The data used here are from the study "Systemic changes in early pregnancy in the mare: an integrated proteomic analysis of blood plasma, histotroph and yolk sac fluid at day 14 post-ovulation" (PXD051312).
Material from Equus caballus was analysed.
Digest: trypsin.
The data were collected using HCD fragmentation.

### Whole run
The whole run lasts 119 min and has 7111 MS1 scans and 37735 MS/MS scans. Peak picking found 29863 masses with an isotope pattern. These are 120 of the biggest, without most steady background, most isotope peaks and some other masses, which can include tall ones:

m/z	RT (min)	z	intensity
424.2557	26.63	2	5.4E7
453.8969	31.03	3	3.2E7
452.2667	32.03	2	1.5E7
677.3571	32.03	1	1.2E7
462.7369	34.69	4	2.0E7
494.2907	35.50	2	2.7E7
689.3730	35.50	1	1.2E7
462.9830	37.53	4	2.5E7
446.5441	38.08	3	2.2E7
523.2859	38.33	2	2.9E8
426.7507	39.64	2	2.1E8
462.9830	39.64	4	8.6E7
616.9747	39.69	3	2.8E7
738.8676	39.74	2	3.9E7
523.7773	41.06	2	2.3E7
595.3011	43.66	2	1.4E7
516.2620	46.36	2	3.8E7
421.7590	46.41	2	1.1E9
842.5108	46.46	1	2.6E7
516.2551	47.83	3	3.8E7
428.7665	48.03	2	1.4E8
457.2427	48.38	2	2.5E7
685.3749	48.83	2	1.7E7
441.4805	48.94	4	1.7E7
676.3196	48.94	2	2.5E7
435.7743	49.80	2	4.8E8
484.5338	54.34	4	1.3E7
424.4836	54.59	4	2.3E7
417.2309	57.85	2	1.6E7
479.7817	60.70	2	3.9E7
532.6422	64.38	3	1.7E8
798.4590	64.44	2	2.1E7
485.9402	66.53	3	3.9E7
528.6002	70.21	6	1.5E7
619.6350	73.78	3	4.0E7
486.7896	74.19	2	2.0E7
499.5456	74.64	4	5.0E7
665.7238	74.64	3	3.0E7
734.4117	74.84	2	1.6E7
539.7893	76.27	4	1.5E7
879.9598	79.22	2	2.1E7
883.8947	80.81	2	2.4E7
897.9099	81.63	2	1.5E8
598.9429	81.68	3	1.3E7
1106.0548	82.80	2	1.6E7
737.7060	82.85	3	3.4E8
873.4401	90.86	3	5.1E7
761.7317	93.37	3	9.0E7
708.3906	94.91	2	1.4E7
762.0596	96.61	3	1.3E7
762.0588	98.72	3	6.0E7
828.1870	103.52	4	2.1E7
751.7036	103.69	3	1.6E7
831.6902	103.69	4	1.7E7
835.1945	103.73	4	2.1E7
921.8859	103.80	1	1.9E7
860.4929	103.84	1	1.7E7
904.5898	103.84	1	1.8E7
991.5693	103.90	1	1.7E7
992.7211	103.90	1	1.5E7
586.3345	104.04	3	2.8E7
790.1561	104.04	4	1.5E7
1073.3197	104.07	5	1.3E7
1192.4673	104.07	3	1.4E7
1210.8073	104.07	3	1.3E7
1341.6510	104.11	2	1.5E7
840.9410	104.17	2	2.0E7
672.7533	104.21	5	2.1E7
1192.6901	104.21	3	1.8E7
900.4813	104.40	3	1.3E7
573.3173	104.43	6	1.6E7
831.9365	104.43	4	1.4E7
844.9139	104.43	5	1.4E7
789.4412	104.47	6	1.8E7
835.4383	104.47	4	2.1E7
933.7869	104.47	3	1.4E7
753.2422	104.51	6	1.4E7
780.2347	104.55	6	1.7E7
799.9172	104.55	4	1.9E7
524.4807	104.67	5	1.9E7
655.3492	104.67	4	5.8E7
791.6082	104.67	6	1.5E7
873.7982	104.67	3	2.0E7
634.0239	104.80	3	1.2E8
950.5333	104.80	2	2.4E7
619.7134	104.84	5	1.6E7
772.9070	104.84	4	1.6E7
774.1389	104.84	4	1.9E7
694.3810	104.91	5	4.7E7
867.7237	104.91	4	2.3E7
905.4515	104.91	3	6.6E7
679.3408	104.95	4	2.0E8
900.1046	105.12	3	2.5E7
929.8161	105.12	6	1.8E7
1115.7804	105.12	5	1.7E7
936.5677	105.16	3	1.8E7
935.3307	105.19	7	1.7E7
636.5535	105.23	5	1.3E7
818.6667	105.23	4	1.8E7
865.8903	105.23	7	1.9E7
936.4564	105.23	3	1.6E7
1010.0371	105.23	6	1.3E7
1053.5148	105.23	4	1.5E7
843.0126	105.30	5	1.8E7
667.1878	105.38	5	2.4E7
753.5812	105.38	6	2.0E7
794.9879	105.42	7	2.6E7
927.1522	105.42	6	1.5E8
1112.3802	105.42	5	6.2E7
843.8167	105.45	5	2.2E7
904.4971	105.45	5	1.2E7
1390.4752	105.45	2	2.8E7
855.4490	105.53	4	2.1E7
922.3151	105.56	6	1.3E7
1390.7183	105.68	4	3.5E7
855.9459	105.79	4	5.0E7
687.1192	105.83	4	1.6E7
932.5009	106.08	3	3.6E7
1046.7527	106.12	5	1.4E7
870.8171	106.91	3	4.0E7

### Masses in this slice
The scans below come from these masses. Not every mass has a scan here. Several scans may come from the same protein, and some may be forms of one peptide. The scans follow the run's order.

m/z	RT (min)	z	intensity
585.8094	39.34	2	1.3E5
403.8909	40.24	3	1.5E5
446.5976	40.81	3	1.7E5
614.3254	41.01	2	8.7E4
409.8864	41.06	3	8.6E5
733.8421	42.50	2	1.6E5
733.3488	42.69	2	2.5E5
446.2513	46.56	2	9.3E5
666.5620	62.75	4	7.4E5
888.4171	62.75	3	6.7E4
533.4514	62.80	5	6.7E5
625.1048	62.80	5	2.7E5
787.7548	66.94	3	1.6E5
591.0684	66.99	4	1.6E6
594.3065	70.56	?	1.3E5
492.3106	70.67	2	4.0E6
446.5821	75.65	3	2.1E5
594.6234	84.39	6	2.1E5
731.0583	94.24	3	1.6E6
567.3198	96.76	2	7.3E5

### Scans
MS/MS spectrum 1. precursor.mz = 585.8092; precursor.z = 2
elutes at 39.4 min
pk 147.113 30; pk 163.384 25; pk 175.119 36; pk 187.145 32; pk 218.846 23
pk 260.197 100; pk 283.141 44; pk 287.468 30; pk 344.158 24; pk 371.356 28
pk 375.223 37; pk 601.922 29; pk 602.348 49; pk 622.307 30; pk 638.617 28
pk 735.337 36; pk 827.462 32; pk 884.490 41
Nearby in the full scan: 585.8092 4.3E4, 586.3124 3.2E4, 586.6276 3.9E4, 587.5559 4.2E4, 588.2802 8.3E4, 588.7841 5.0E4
What each peak is:
y1	147.113
y2	260.197
internal-QGP	283.141
b4	344.158
y3	375.223
y6	602.348
y8	827.462
y9	884.490
Sequence: SAQGPQGAVDLK, probability 0.99

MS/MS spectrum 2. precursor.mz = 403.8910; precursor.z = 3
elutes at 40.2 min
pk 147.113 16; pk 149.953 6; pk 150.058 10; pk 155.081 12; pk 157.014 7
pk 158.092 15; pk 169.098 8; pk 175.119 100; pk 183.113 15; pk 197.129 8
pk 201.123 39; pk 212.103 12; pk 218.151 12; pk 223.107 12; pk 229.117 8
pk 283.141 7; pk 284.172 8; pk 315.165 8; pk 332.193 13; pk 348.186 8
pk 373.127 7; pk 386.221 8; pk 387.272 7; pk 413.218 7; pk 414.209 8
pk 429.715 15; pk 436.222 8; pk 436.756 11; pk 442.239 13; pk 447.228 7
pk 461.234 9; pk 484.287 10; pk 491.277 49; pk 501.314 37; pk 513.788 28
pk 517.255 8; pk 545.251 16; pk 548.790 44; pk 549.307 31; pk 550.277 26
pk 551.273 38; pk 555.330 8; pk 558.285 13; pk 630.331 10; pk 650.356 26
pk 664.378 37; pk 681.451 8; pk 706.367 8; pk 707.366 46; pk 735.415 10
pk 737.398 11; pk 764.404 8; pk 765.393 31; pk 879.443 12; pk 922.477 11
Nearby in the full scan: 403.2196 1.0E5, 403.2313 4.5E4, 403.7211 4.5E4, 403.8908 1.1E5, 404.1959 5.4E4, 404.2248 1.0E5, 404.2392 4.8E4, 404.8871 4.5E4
What each peak is:
y1	147.113
a2	201.123
y2	218.151
b2	229.117
y3-NH3	315.165
y3	332.193
internal-DLRG	442.239
y4	461.234
y9²⁺	491.277
y10²⁺	548.790
b5	555.330
y5	558.285
Sequence: LDLRGPPENAK, probability 0.99

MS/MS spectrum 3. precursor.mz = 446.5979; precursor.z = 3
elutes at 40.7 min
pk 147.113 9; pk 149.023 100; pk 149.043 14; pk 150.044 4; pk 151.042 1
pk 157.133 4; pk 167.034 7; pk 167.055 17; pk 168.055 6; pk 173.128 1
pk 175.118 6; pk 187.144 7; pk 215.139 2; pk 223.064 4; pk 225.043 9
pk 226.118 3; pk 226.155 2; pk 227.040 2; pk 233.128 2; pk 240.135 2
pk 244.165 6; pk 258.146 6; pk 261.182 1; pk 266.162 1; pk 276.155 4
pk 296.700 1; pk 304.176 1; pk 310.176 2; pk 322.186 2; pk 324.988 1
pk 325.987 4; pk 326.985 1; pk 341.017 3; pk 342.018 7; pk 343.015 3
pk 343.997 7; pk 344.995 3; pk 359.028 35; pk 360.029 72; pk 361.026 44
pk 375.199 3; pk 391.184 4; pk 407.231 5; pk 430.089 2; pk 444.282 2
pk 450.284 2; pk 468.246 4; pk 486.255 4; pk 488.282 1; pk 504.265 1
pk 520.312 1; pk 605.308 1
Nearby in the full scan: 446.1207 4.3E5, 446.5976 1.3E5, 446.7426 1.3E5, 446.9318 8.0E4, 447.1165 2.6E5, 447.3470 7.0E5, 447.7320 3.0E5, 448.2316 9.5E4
What each peak is:
y1	147.113
a2	157.133
y2-H2O	258.146
y2	276.155
b3-H2O	304.176
b3	322.186
y3	391.184
b4	450.284
y4-H2O	486.255
y4	504.265
y5	605.308
Sequence: ALHKAVLTIDEK, probability 0.90

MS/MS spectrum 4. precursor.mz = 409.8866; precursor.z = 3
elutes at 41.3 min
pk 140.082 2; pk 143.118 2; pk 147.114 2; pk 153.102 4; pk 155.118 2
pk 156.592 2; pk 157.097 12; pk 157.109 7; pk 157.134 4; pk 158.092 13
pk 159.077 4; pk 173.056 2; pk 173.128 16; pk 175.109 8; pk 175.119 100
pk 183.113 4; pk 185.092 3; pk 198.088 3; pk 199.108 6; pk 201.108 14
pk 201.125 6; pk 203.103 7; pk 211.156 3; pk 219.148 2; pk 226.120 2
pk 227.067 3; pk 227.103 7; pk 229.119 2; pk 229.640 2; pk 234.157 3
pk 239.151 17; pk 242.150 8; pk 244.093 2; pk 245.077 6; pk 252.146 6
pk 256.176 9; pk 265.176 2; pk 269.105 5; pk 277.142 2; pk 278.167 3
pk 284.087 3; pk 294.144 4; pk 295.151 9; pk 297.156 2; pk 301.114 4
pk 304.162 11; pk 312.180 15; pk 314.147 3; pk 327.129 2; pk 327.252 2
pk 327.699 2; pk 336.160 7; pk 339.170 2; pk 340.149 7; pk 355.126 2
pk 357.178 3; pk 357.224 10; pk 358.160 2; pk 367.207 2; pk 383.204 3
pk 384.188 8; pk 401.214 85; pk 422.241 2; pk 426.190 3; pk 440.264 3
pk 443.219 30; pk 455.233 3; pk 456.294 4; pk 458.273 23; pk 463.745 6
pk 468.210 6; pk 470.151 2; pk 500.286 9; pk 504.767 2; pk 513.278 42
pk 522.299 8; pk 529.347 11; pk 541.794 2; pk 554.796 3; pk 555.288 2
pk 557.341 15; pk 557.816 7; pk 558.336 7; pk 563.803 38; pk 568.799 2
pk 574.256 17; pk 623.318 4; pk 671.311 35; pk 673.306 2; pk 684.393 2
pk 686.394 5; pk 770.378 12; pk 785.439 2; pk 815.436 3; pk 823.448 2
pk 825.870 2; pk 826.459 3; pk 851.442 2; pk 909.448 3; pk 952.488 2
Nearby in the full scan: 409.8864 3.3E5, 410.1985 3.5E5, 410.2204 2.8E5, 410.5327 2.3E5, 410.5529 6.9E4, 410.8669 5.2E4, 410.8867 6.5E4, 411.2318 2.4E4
What each peak is:
y2²⁺	156.592
y1-H2O	157.109
y1-NH3	158.092
internal-TV-CO	173.128
a2	175.109
y1	175.119
internal-TV-H2O	183.113
b2-H2O	185.092
internal-TV	201.125
b2	203.103
b4²⁺	229.640
internal-VR	256.176
internal-MH	269.105
y2-NH3	295.151
y2	312.180
b6²⁺	327.699
y5²⁺	336.160
internal-TVR	357.224
y3-NH3	426.190
b4-H2O	440.264
y3	443.219
y7-NH3²⁺	455.233
internal-TVRV	456.294
b4	458.273
y7²⁺	463.745
y8-NH3²⁺	504.767
y8²⁺	513.278
a5	529.347
y9-H2O²⁺	554.796
y9-NH3²⁺	555.288
b5	557.341
y9²⁺	563.803
y4	574.256
y5	671.311
y6	770.378
b7	785.439
y7-NH3	909.448
Sequence: TTVRVPMMHR, probability 0.99

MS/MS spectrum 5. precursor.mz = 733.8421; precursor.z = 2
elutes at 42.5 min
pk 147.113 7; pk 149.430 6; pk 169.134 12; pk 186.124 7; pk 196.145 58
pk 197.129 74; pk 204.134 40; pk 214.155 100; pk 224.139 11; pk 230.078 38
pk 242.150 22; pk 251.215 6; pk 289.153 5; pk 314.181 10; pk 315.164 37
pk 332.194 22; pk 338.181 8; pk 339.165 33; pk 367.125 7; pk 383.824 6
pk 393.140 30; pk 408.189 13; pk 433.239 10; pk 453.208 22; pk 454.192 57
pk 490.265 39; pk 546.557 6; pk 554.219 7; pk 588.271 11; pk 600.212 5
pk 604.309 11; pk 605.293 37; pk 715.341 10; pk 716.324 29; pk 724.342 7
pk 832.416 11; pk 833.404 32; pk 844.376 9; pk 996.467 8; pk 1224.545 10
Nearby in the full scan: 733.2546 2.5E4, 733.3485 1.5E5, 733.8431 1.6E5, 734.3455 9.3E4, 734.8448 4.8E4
What each peak is:
y1	147.113
y2-H2O	186.124
y2	204.134
a2	214.155
b2-H2O	224.139
internal-ND	230.078
b2	242.150
y3-H2O	314.181
y3-NH3	315.164
y3	332.194
b3-H2O	338.181
b3-NH3	339.165
internal-NDY	393.140
y4	433.239
b4-H2O	453.208
b4-NH3	454.192
y5	490.265
y6-NH3	588.271
y6	605.293
b6-H2O	715.341
b6-NH3	716.324
y8	833.404
b7-H2O	844.376
y9	996.467
Sequence: QINDYVEN[+0.9840]GTQGK, probability 0.99

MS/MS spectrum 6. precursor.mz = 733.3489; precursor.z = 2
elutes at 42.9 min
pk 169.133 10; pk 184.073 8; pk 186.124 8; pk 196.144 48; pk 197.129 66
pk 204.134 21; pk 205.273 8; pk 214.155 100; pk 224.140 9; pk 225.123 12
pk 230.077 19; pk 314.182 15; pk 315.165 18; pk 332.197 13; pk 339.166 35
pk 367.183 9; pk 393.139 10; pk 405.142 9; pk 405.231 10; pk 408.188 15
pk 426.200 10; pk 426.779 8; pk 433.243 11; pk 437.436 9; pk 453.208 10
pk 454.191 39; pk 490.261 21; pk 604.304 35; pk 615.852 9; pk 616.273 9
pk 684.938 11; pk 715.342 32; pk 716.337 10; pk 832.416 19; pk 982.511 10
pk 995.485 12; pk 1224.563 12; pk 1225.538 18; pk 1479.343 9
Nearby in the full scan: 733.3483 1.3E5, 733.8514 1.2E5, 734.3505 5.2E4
Compared with scan 5, the neutral mass is about 0.99 Da lighter. The peaks in common include that scan's y2, y3, y4 and y5. Shifted by that mass: scan 5's y6 to 604.304, y8 to 832.416, y9 to 995.485.
What each peak is:
y2-H2O	186.124
y2	204.134
a2	214.155
b2-H2O	224.140
b2-NH3	225.123
internal-ND	230.077
y3-H2O	314.182
y3-NH3	315.165
y3	332.197
b3-NH3	339.166
y7²⁺	367.183
internal-NDY	393.139
y4	433.243
b4-H2O	453.208
b4-NH3	454.191
y5	490.261
y6	604.304
b5-H2O	616.273
b6-H2O	715.342
b6-NH3	716.337
y8	832.416
y9	995.485
y11	1224.563
Sequence: QINDYVENGTQGK, probability 0.99

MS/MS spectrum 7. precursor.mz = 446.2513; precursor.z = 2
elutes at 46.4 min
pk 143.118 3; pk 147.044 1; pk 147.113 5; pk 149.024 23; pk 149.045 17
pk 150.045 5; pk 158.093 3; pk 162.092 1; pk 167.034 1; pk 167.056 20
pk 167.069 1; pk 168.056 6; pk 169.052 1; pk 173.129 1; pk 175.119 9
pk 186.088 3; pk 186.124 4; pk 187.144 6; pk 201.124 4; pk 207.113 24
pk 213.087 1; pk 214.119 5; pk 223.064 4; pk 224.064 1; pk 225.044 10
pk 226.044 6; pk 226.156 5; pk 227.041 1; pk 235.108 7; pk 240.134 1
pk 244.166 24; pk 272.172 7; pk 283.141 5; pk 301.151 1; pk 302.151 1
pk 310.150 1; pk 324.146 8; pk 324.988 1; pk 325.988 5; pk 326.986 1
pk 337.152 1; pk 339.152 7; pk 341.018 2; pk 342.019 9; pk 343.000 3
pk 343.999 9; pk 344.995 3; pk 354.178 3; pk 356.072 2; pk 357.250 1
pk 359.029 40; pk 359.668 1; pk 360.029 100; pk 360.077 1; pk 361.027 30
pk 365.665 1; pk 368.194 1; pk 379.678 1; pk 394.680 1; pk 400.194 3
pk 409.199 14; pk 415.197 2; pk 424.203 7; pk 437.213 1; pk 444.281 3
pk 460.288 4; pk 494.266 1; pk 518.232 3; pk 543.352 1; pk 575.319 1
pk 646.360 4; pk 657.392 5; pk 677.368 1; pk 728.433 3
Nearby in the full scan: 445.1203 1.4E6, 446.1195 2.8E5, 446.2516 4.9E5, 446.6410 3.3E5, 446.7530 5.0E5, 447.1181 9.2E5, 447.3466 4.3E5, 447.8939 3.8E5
What each peak is:
y1	147.113
a2	207.113
y2-H2O	226.156
b2	235.108
y2	244.166
y3	357.250
y4	444.281
b5-NH3	518.232
y5	543.352
y6	657.392
y7	728.433
Sequence: YANVSLPK, probability 0.90

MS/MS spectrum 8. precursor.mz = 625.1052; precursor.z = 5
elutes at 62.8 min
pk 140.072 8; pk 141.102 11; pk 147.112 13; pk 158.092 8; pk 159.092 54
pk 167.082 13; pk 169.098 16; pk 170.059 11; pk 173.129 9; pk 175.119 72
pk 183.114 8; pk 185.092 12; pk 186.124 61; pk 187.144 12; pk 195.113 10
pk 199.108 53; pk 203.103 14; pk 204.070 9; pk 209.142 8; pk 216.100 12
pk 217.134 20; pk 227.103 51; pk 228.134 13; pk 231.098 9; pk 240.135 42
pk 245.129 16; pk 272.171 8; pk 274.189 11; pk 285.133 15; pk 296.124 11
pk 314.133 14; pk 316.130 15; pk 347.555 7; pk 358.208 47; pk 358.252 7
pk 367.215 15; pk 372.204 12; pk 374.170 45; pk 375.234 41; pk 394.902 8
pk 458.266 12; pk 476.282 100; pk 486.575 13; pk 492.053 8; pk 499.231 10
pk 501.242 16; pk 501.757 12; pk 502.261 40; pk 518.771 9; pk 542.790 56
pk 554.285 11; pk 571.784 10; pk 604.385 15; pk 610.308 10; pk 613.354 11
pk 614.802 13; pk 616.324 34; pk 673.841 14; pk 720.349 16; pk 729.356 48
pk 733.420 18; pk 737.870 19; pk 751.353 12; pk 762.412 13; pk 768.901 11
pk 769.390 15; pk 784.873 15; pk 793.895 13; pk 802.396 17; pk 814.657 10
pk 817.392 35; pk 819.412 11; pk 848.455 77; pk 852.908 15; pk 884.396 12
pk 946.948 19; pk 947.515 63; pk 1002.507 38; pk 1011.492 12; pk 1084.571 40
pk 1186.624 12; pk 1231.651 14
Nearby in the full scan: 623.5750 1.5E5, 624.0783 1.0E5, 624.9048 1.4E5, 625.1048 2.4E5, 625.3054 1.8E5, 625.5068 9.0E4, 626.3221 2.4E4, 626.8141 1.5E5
What each peak is:
y1-NH3	158.092
Imm-W	159.092
b2-NH3	169.098
y1	175.119
internal-TT-H2O	185.092
b2	186.124
internal-EP-CO	199.108
internal-TT	203.103
internal-PF-CO	217.134
internal-EP	227.103
internal-TE	231.098
internal-PF	245.129
y2	274.189
internal-FH	285.133
internal-PES-H2O	296.124
internal-PES	314.133
internal-WE	316.130
y3-NH3	358.208
y6²⁺	367.215
b3	372.204
internal-PFE	374.170
y3	375.234
y4-H2O	458.266
y4	476.282
internal-DFHV	499.231
b4	501.242
b8²⁺	501.757
b8²⁺ iso1	502.261
y9²⁺	542.790
y5	604.385
b10²⁺	614.802
y10²⁺	616.324
y11²⁺	673.841
y12-NH3²⁺	729.356
y6	733.420
y12²⁺	737.870
y13²⁺	802.396
y7	848.455
y14²⁺	852.908
y16²⁺	946.948
y8	947.515
b8	1002.507
y17²⁺	1011.492
y9	1084.571
y10	1231.651
Sequence: GKWEKPFEPESTTEQDFHVDEKTTVR with an M+1 precursor, probability 0.99

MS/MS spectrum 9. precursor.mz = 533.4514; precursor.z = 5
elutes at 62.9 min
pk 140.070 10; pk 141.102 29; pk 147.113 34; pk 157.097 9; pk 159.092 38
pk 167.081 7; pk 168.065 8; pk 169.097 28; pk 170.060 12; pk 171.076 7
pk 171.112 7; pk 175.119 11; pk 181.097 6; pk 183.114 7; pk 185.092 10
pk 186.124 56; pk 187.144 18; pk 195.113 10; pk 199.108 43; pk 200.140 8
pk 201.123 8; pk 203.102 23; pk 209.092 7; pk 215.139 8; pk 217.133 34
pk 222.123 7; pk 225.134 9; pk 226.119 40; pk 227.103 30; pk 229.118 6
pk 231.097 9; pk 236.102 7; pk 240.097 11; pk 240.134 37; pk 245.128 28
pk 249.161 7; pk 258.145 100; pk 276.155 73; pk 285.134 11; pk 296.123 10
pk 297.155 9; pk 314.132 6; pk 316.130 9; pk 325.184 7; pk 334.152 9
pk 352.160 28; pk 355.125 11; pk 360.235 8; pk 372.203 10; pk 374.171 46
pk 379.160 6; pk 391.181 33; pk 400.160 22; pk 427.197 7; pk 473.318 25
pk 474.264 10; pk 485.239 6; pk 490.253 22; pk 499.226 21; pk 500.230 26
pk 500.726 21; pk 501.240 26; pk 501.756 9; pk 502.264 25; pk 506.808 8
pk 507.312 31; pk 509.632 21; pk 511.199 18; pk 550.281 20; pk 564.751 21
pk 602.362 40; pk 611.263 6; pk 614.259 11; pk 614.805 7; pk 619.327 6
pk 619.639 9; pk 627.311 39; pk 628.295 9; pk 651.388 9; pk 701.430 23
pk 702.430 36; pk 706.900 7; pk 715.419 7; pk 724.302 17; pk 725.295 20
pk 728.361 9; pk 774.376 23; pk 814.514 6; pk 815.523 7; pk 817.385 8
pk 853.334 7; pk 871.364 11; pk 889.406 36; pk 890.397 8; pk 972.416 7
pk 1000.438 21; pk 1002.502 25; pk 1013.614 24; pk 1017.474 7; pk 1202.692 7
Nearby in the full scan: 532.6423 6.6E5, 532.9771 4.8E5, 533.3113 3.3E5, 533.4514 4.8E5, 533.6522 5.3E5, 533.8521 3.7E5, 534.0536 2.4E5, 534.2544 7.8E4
What each peak is:
y1	147.113
Imm-W	159.092
b2-NH3	169.097
b2	186.124
y2-H2O	258.145
y2	276.155
internal-PES-H2O	296.123
internal-PES	314.132
internal-HVD	352.160
b3	372.203
internal-PFE	374.171
y3	391.181
internal-DFH	400.160
y4	490.253
y8-H2O²⁺	500.230
y8-NH3²⁺	500.726
b4	501.240
b8²⁺	501.756
internal-EKPF	502.264
b9²⁺	550.281
y9-H2O²⁺	564.751
b10²⁺	614.805
y5	627.311
y6	774.376
y7	889.406
y8-NH3	1000.438
b8	1002.502
y8	1017.474
Sequence: GKWEKPFEPESTTEQDFHVDEK, probability 0.99

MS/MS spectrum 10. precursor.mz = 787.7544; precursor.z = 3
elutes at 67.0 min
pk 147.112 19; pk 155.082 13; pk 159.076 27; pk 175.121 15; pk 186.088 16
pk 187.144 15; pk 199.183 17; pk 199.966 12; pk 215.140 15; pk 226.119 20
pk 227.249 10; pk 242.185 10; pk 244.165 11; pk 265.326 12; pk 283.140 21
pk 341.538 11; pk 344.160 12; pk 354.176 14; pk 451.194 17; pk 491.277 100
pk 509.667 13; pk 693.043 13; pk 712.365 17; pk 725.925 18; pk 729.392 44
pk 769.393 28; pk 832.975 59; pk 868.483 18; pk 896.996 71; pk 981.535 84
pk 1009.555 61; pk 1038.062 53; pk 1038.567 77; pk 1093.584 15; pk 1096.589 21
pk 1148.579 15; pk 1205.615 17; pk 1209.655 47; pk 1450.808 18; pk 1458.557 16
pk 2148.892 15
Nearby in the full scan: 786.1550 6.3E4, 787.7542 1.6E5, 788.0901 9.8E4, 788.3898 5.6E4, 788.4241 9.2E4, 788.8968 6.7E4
What each peak is:
y1	147.112
internal-GP	155.082
b2	159.076
internal-QG	186.088
internal-PQ	226.119
internal-LK	242.185
internal-QGP	283.140
b4	344.160
internal-AQGP	354.176
y9²⁺	491.277
y7	712.365
y13²⁺	725.925
y15²⁺	832.975
y16²⁺	868.483
y17²⁺	896.996
y9	981.535
y19²⁺	1009.555
y20²⁺	1038.062
y20²⁺ iso1	1038.567
y21-NH3²⁺	1093.584
y10	1096.589
y11	1209.655
Sequence: SAQGPQGAVDLKLDLRGPPENAK, probability 0.99

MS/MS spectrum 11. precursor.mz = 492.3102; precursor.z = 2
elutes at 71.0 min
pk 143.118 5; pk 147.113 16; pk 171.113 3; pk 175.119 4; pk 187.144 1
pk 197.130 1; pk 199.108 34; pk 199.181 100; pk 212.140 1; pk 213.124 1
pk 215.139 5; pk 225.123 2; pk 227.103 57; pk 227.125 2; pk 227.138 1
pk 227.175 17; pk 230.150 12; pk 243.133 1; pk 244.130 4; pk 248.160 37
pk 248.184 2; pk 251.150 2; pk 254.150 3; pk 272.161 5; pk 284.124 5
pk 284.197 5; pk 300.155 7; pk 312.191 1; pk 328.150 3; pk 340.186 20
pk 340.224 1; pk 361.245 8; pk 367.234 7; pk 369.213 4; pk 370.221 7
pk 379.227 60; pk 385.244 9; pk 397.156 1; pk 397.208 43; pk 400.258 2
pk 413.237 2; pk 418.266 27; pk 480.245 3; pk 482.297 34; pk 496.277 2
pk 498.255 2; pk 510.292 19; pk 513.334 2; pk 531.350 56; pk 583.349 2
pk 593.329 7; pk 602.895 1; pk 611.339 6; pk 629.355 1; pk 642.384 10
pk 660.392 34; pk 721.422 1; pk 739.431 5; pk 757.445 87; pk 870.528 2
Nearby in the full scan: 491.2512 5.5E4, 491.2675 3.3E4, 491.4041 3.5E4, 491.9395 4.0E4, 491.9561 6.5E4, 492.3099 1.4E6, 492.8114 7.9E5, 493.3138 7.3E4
What each peak is:
internal-LG-CO	143.118
y1	147.113
internal-LG	171.113
internal-IT-CO	187.144
internal-IT-H2O	197.130
internal-PE-CO	199.108
a2	199.181
internal-IT	215.139
internal-EL-H2O	225.123
internal-PE	227.103
b2	227.175
y2-H2O	230.150
internal-EL	243.133
y2	248.160
internal-GIT-H2O	254.150
internal-GIT	272.161
internal-LGI	284.197
internal-ELG	300.155
internal-LPE	340.186
y3	361.245
y7-H2O²⁺	370.221
y7²⁺	379.227
internal-LGIT	385.244
internal-PELG	397.208
y4-H2O	400.258
internal-ELGI	413.237
y4	418.266
internal-PELGI	510.292
y5-H2O	513.334
y5	531.350
internal-PELGIT	611.339
y6-H2O	642.384
y6	660.392
y7-H2O	739.431
y7	757.445
y8	870.528
Sequence: ILPELGITK, probability 0.99

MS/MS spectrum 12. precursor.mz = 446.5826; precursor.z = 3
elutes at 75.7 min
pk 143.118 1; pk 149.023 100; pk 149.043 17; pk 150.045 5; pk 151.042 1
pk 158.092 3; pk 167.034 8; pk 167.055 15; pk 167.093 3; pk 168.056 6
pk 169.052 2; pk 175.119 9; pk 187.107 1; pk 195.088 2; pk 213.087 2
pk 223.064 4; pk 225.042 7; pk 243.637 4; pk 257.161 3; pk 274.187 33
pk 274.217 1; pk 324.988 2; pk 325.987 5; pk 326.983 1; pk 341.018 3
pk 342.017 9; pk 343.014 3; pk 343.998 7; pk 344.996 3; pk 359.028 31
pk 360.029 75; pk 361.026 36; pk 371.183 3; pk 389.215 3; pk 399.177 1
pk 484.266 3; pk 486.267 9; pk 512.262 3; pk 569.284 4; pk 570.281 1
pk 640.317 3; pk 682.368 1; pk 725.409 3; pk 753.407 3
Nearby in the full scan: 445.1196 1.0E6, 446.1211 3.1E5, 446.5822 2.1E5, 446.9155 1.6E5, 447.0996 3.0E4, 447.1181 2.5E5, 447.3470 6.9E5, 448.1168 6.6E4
What each peak is:
y1-NH3	158.092
y1	175.119
y4²⁺	243.637
y2-NH3	257.161
y2	274.187
a4	371.183
y3	389.215
b4	399.177
a5	484.266
y4	486.267
b5	512.262
b6	569.284
b7	682.368
a8	725.409
b8	753.407
Sequence: GFGHIGIAVPDVR, probability 0.99

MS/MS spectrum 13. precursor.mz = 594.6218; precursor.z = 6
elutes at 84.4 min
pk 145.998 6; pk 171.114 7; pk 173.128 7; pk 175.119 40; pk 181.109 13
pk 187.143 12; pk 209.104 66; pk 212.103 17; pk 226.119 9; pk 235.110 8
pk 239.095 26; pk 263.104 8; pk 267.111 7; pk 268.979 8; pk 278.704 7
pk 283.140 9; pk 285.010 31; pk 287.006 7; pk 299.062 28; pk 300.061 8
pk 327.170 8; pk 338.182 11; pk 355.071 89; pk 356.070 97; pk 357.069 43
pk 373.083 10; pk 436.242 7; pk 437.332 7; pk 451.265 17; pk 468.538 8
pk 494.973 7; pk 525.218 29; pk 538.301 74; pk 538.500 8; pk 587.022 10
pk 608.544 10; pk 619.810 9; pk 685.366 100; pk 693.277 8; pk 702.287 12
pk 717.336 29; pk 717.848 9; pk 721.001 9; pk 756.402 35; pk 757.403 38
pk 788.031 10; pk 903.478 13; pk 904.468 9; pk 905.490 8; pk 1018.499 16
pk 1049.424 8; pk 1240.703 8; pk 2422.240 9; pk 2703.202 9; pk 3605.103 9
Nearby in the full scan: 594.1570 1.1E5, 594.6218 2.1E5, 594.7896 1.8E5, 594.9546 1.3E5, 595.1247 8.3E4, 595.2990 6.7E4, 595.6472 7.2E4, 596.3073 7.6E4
What each peak is:
y1	175.119
a2	181.109
b2	209.104
internal-PN	212.103
internal-PQ	226.119
internal-FS	235.110
internal-DF	263.104
internal-EH	267.111
internal-APN	283.140
y2	338.182
y3	451.265
b12³⁺	468.538
b9²⁺	525.218
y4	538.301
y5	685.366
b12²⁺	702.287
b19³⁺	717.336
y6	756.402
y7	903.478
y8	1018.499
b9	1049.424
Sequence: HATKDDN[+0.9840]EHPQEPAEHKIAPNLADFAFSLYR, probability 0.80 or something unlisted, probability 0.20

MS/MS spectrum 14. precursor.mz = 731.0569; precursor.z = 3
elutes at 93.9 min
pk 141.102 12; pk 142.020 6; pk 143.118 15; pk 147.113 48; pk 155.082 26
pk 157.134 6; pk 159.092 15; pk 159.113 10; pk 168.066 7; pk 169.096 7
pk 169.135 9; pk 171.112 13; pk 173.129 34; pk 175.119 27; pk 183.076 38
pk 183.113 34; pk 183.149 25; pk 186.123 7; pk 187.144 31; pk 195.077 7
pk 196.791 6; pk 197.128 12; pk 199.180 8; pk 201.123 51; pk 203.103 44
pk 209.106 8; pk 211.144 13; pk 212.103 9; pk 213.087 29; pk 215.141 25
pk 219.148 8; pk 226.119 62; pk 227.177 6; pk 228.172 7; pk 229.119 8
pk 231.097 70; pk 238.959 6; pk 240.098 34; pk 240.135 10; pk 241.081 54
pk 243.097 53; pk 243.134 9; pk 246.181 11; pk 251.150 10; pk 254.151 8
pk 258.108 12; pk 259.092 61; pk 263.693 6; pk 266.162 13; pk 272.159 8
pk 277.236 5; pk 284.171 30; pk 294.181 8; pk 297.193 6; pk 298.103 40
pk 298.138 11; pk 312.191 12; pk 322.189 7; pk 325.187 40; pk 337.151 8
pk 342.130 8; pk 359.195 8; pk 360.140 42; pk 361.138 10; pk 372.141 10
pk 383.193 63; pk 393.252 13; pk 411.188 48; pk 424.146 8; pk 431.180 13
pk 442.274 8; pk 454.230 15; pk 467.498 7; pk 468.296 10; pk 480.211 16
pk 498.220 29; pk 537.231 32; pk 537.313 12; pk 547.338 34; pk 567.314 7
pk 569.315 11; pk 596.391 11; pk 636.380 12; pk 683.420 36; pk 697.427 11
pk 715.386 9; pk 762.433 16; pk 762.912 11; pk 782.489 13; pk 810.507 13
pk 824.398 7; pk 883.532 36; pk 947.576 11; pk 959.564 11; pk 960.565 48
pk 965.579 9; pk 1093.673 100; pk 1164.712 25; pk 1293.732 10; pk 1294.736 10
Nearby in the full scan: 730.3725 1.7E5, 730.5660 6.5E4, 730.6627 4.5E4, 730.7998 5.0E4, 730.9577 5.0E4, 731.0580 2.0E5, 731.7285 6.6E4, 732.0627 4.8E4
What each peak is:
y1	147.113
a2	155.082
b2	183.076
internal-GIT-H2O	254.151
y2-H2O	266.162
internal-GIT	272.159
y2	284.171
internal-PLT-H2O	294.181
b3	298.103
internal-EAP	298.138
internal-PLT	312.191
internal-ALH	322.189
internal-TEE-H2O	342.130
internal-SGIT	359.195
internal-TEE	360.140
a4	383.193
b4	411.188
internal-TEEA	431.180
y8²⁺	442.274
y4	468.296
b5-H2O	480.211
b5	498.220
b6-H2O	537.231
y10²⁺	547.338
y5	596.391
y6	683.420
y14²⁺	762.433
y7	782.489
y8	883.532
y10	1093.673
y11	1164.712
Sequence: [-17.0265]-QADLSGITEEAPLTVSKALHK, probability 0.99

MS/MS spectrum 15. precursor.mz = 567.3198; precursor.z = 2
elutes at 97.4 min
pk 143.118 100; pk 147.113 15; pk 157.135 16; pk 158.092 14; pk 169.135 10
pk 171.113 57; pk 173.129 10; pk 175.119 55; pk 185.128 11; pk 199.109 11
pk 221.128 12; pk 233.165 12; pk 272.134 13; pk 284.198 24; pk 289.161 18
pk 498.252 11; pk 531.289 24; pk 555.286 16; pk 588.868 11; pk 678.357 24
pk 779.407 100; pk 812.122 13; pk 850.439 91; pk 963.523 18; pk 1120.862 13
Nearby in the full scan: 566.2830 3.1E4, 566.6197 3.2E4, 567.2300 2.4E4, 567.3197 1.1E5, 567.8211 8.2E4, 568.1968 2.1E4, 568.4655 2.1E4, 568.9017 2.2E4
What each peak is:
a2	143.118
internal-LA-CO	157.135
y1-NH3	158.092
b2	171.113
y1	175.119
internal-LA	185.128
y2-NH3	272.134
b3	284.198
y2	289.161
y4	531.289
y5	678.357
y6	779.407
y7	850.439
y8	963.523
Sequence: GILATFLENR, probability 0.99

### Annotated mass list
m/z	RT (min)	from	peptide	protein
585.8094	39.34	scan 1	SAQGPQGAVDLK	SLC36A2
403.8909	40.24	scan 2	LDLRGPPENAK	SLC36A2
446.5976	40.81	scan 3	ALHKAVLTIDEK	SERPINA1
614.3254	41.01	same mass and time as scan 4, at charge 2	TTVRVPMMHR	SERPINA1
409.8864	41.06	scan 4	TTVRVPMMHR	SERPINA1
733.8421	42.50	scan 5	QINDYVEN[+0.9840]GTQGK	a variant or close relative of SERPINA1
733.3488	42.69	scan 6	QINDYVENGTQGK	a variant or close relative of SERPINA1
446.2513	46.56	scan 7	YANVSLPK	SERPINA1
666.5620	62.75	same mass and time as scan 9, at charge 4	GKWEKPFEPESTTEQDFHVDEK	SERPINA1
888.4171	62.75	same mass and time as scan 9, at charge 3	GKWEKPFEPESTTEQDFHVDEK	SERPINA1
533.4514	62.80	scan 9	GKWEKPFEPESTTEQDFHVDEK	SERPINA1
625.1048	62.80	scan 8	GKWEKPFEPESTTEQDFHVDEKTTVR with an M+1 precursor	SERPINA1
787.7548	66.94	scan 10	SAQGPQGAVDLKLDLRGPPENAK	SLC36A2
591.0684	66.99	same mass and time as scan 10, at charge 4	SAQGPQGAVDLKLDLRGPPENAK	SLC36A2
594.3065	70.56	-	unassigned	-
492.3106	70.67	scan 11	ILPELGITK	SERPINA1
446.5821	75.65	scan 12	GFGHIGIAVPDVR	GLO1
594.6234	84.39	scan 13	HATKDDN[+0.9840]EHPQEPAEHKIAPNLADFAFSLYR (uncertain)	SERPINA1, if the peptide is right
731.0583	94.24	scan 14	[-17.0265]-QADLSGITEEAPLTVSKALHK	a variant or close relative of SERPINA1
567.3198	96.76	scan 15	GILATFLENR	SERPINA1

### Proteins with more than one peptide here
- Scans 1, 2 and 10: 3 peptides of Solute carrier family 36 member 2 (SLC36A2, F6RY40). These scans cover residues 6-28 of its 483 residues.
- Scans 3, 4, 5, 6, 7, 8, 9, 11, 14 and 15: 9 peptides of Serpin family A member 1 (SERPINA1, A0A5F5PRE7) or of its close relatives. Scan 13 may belong here too.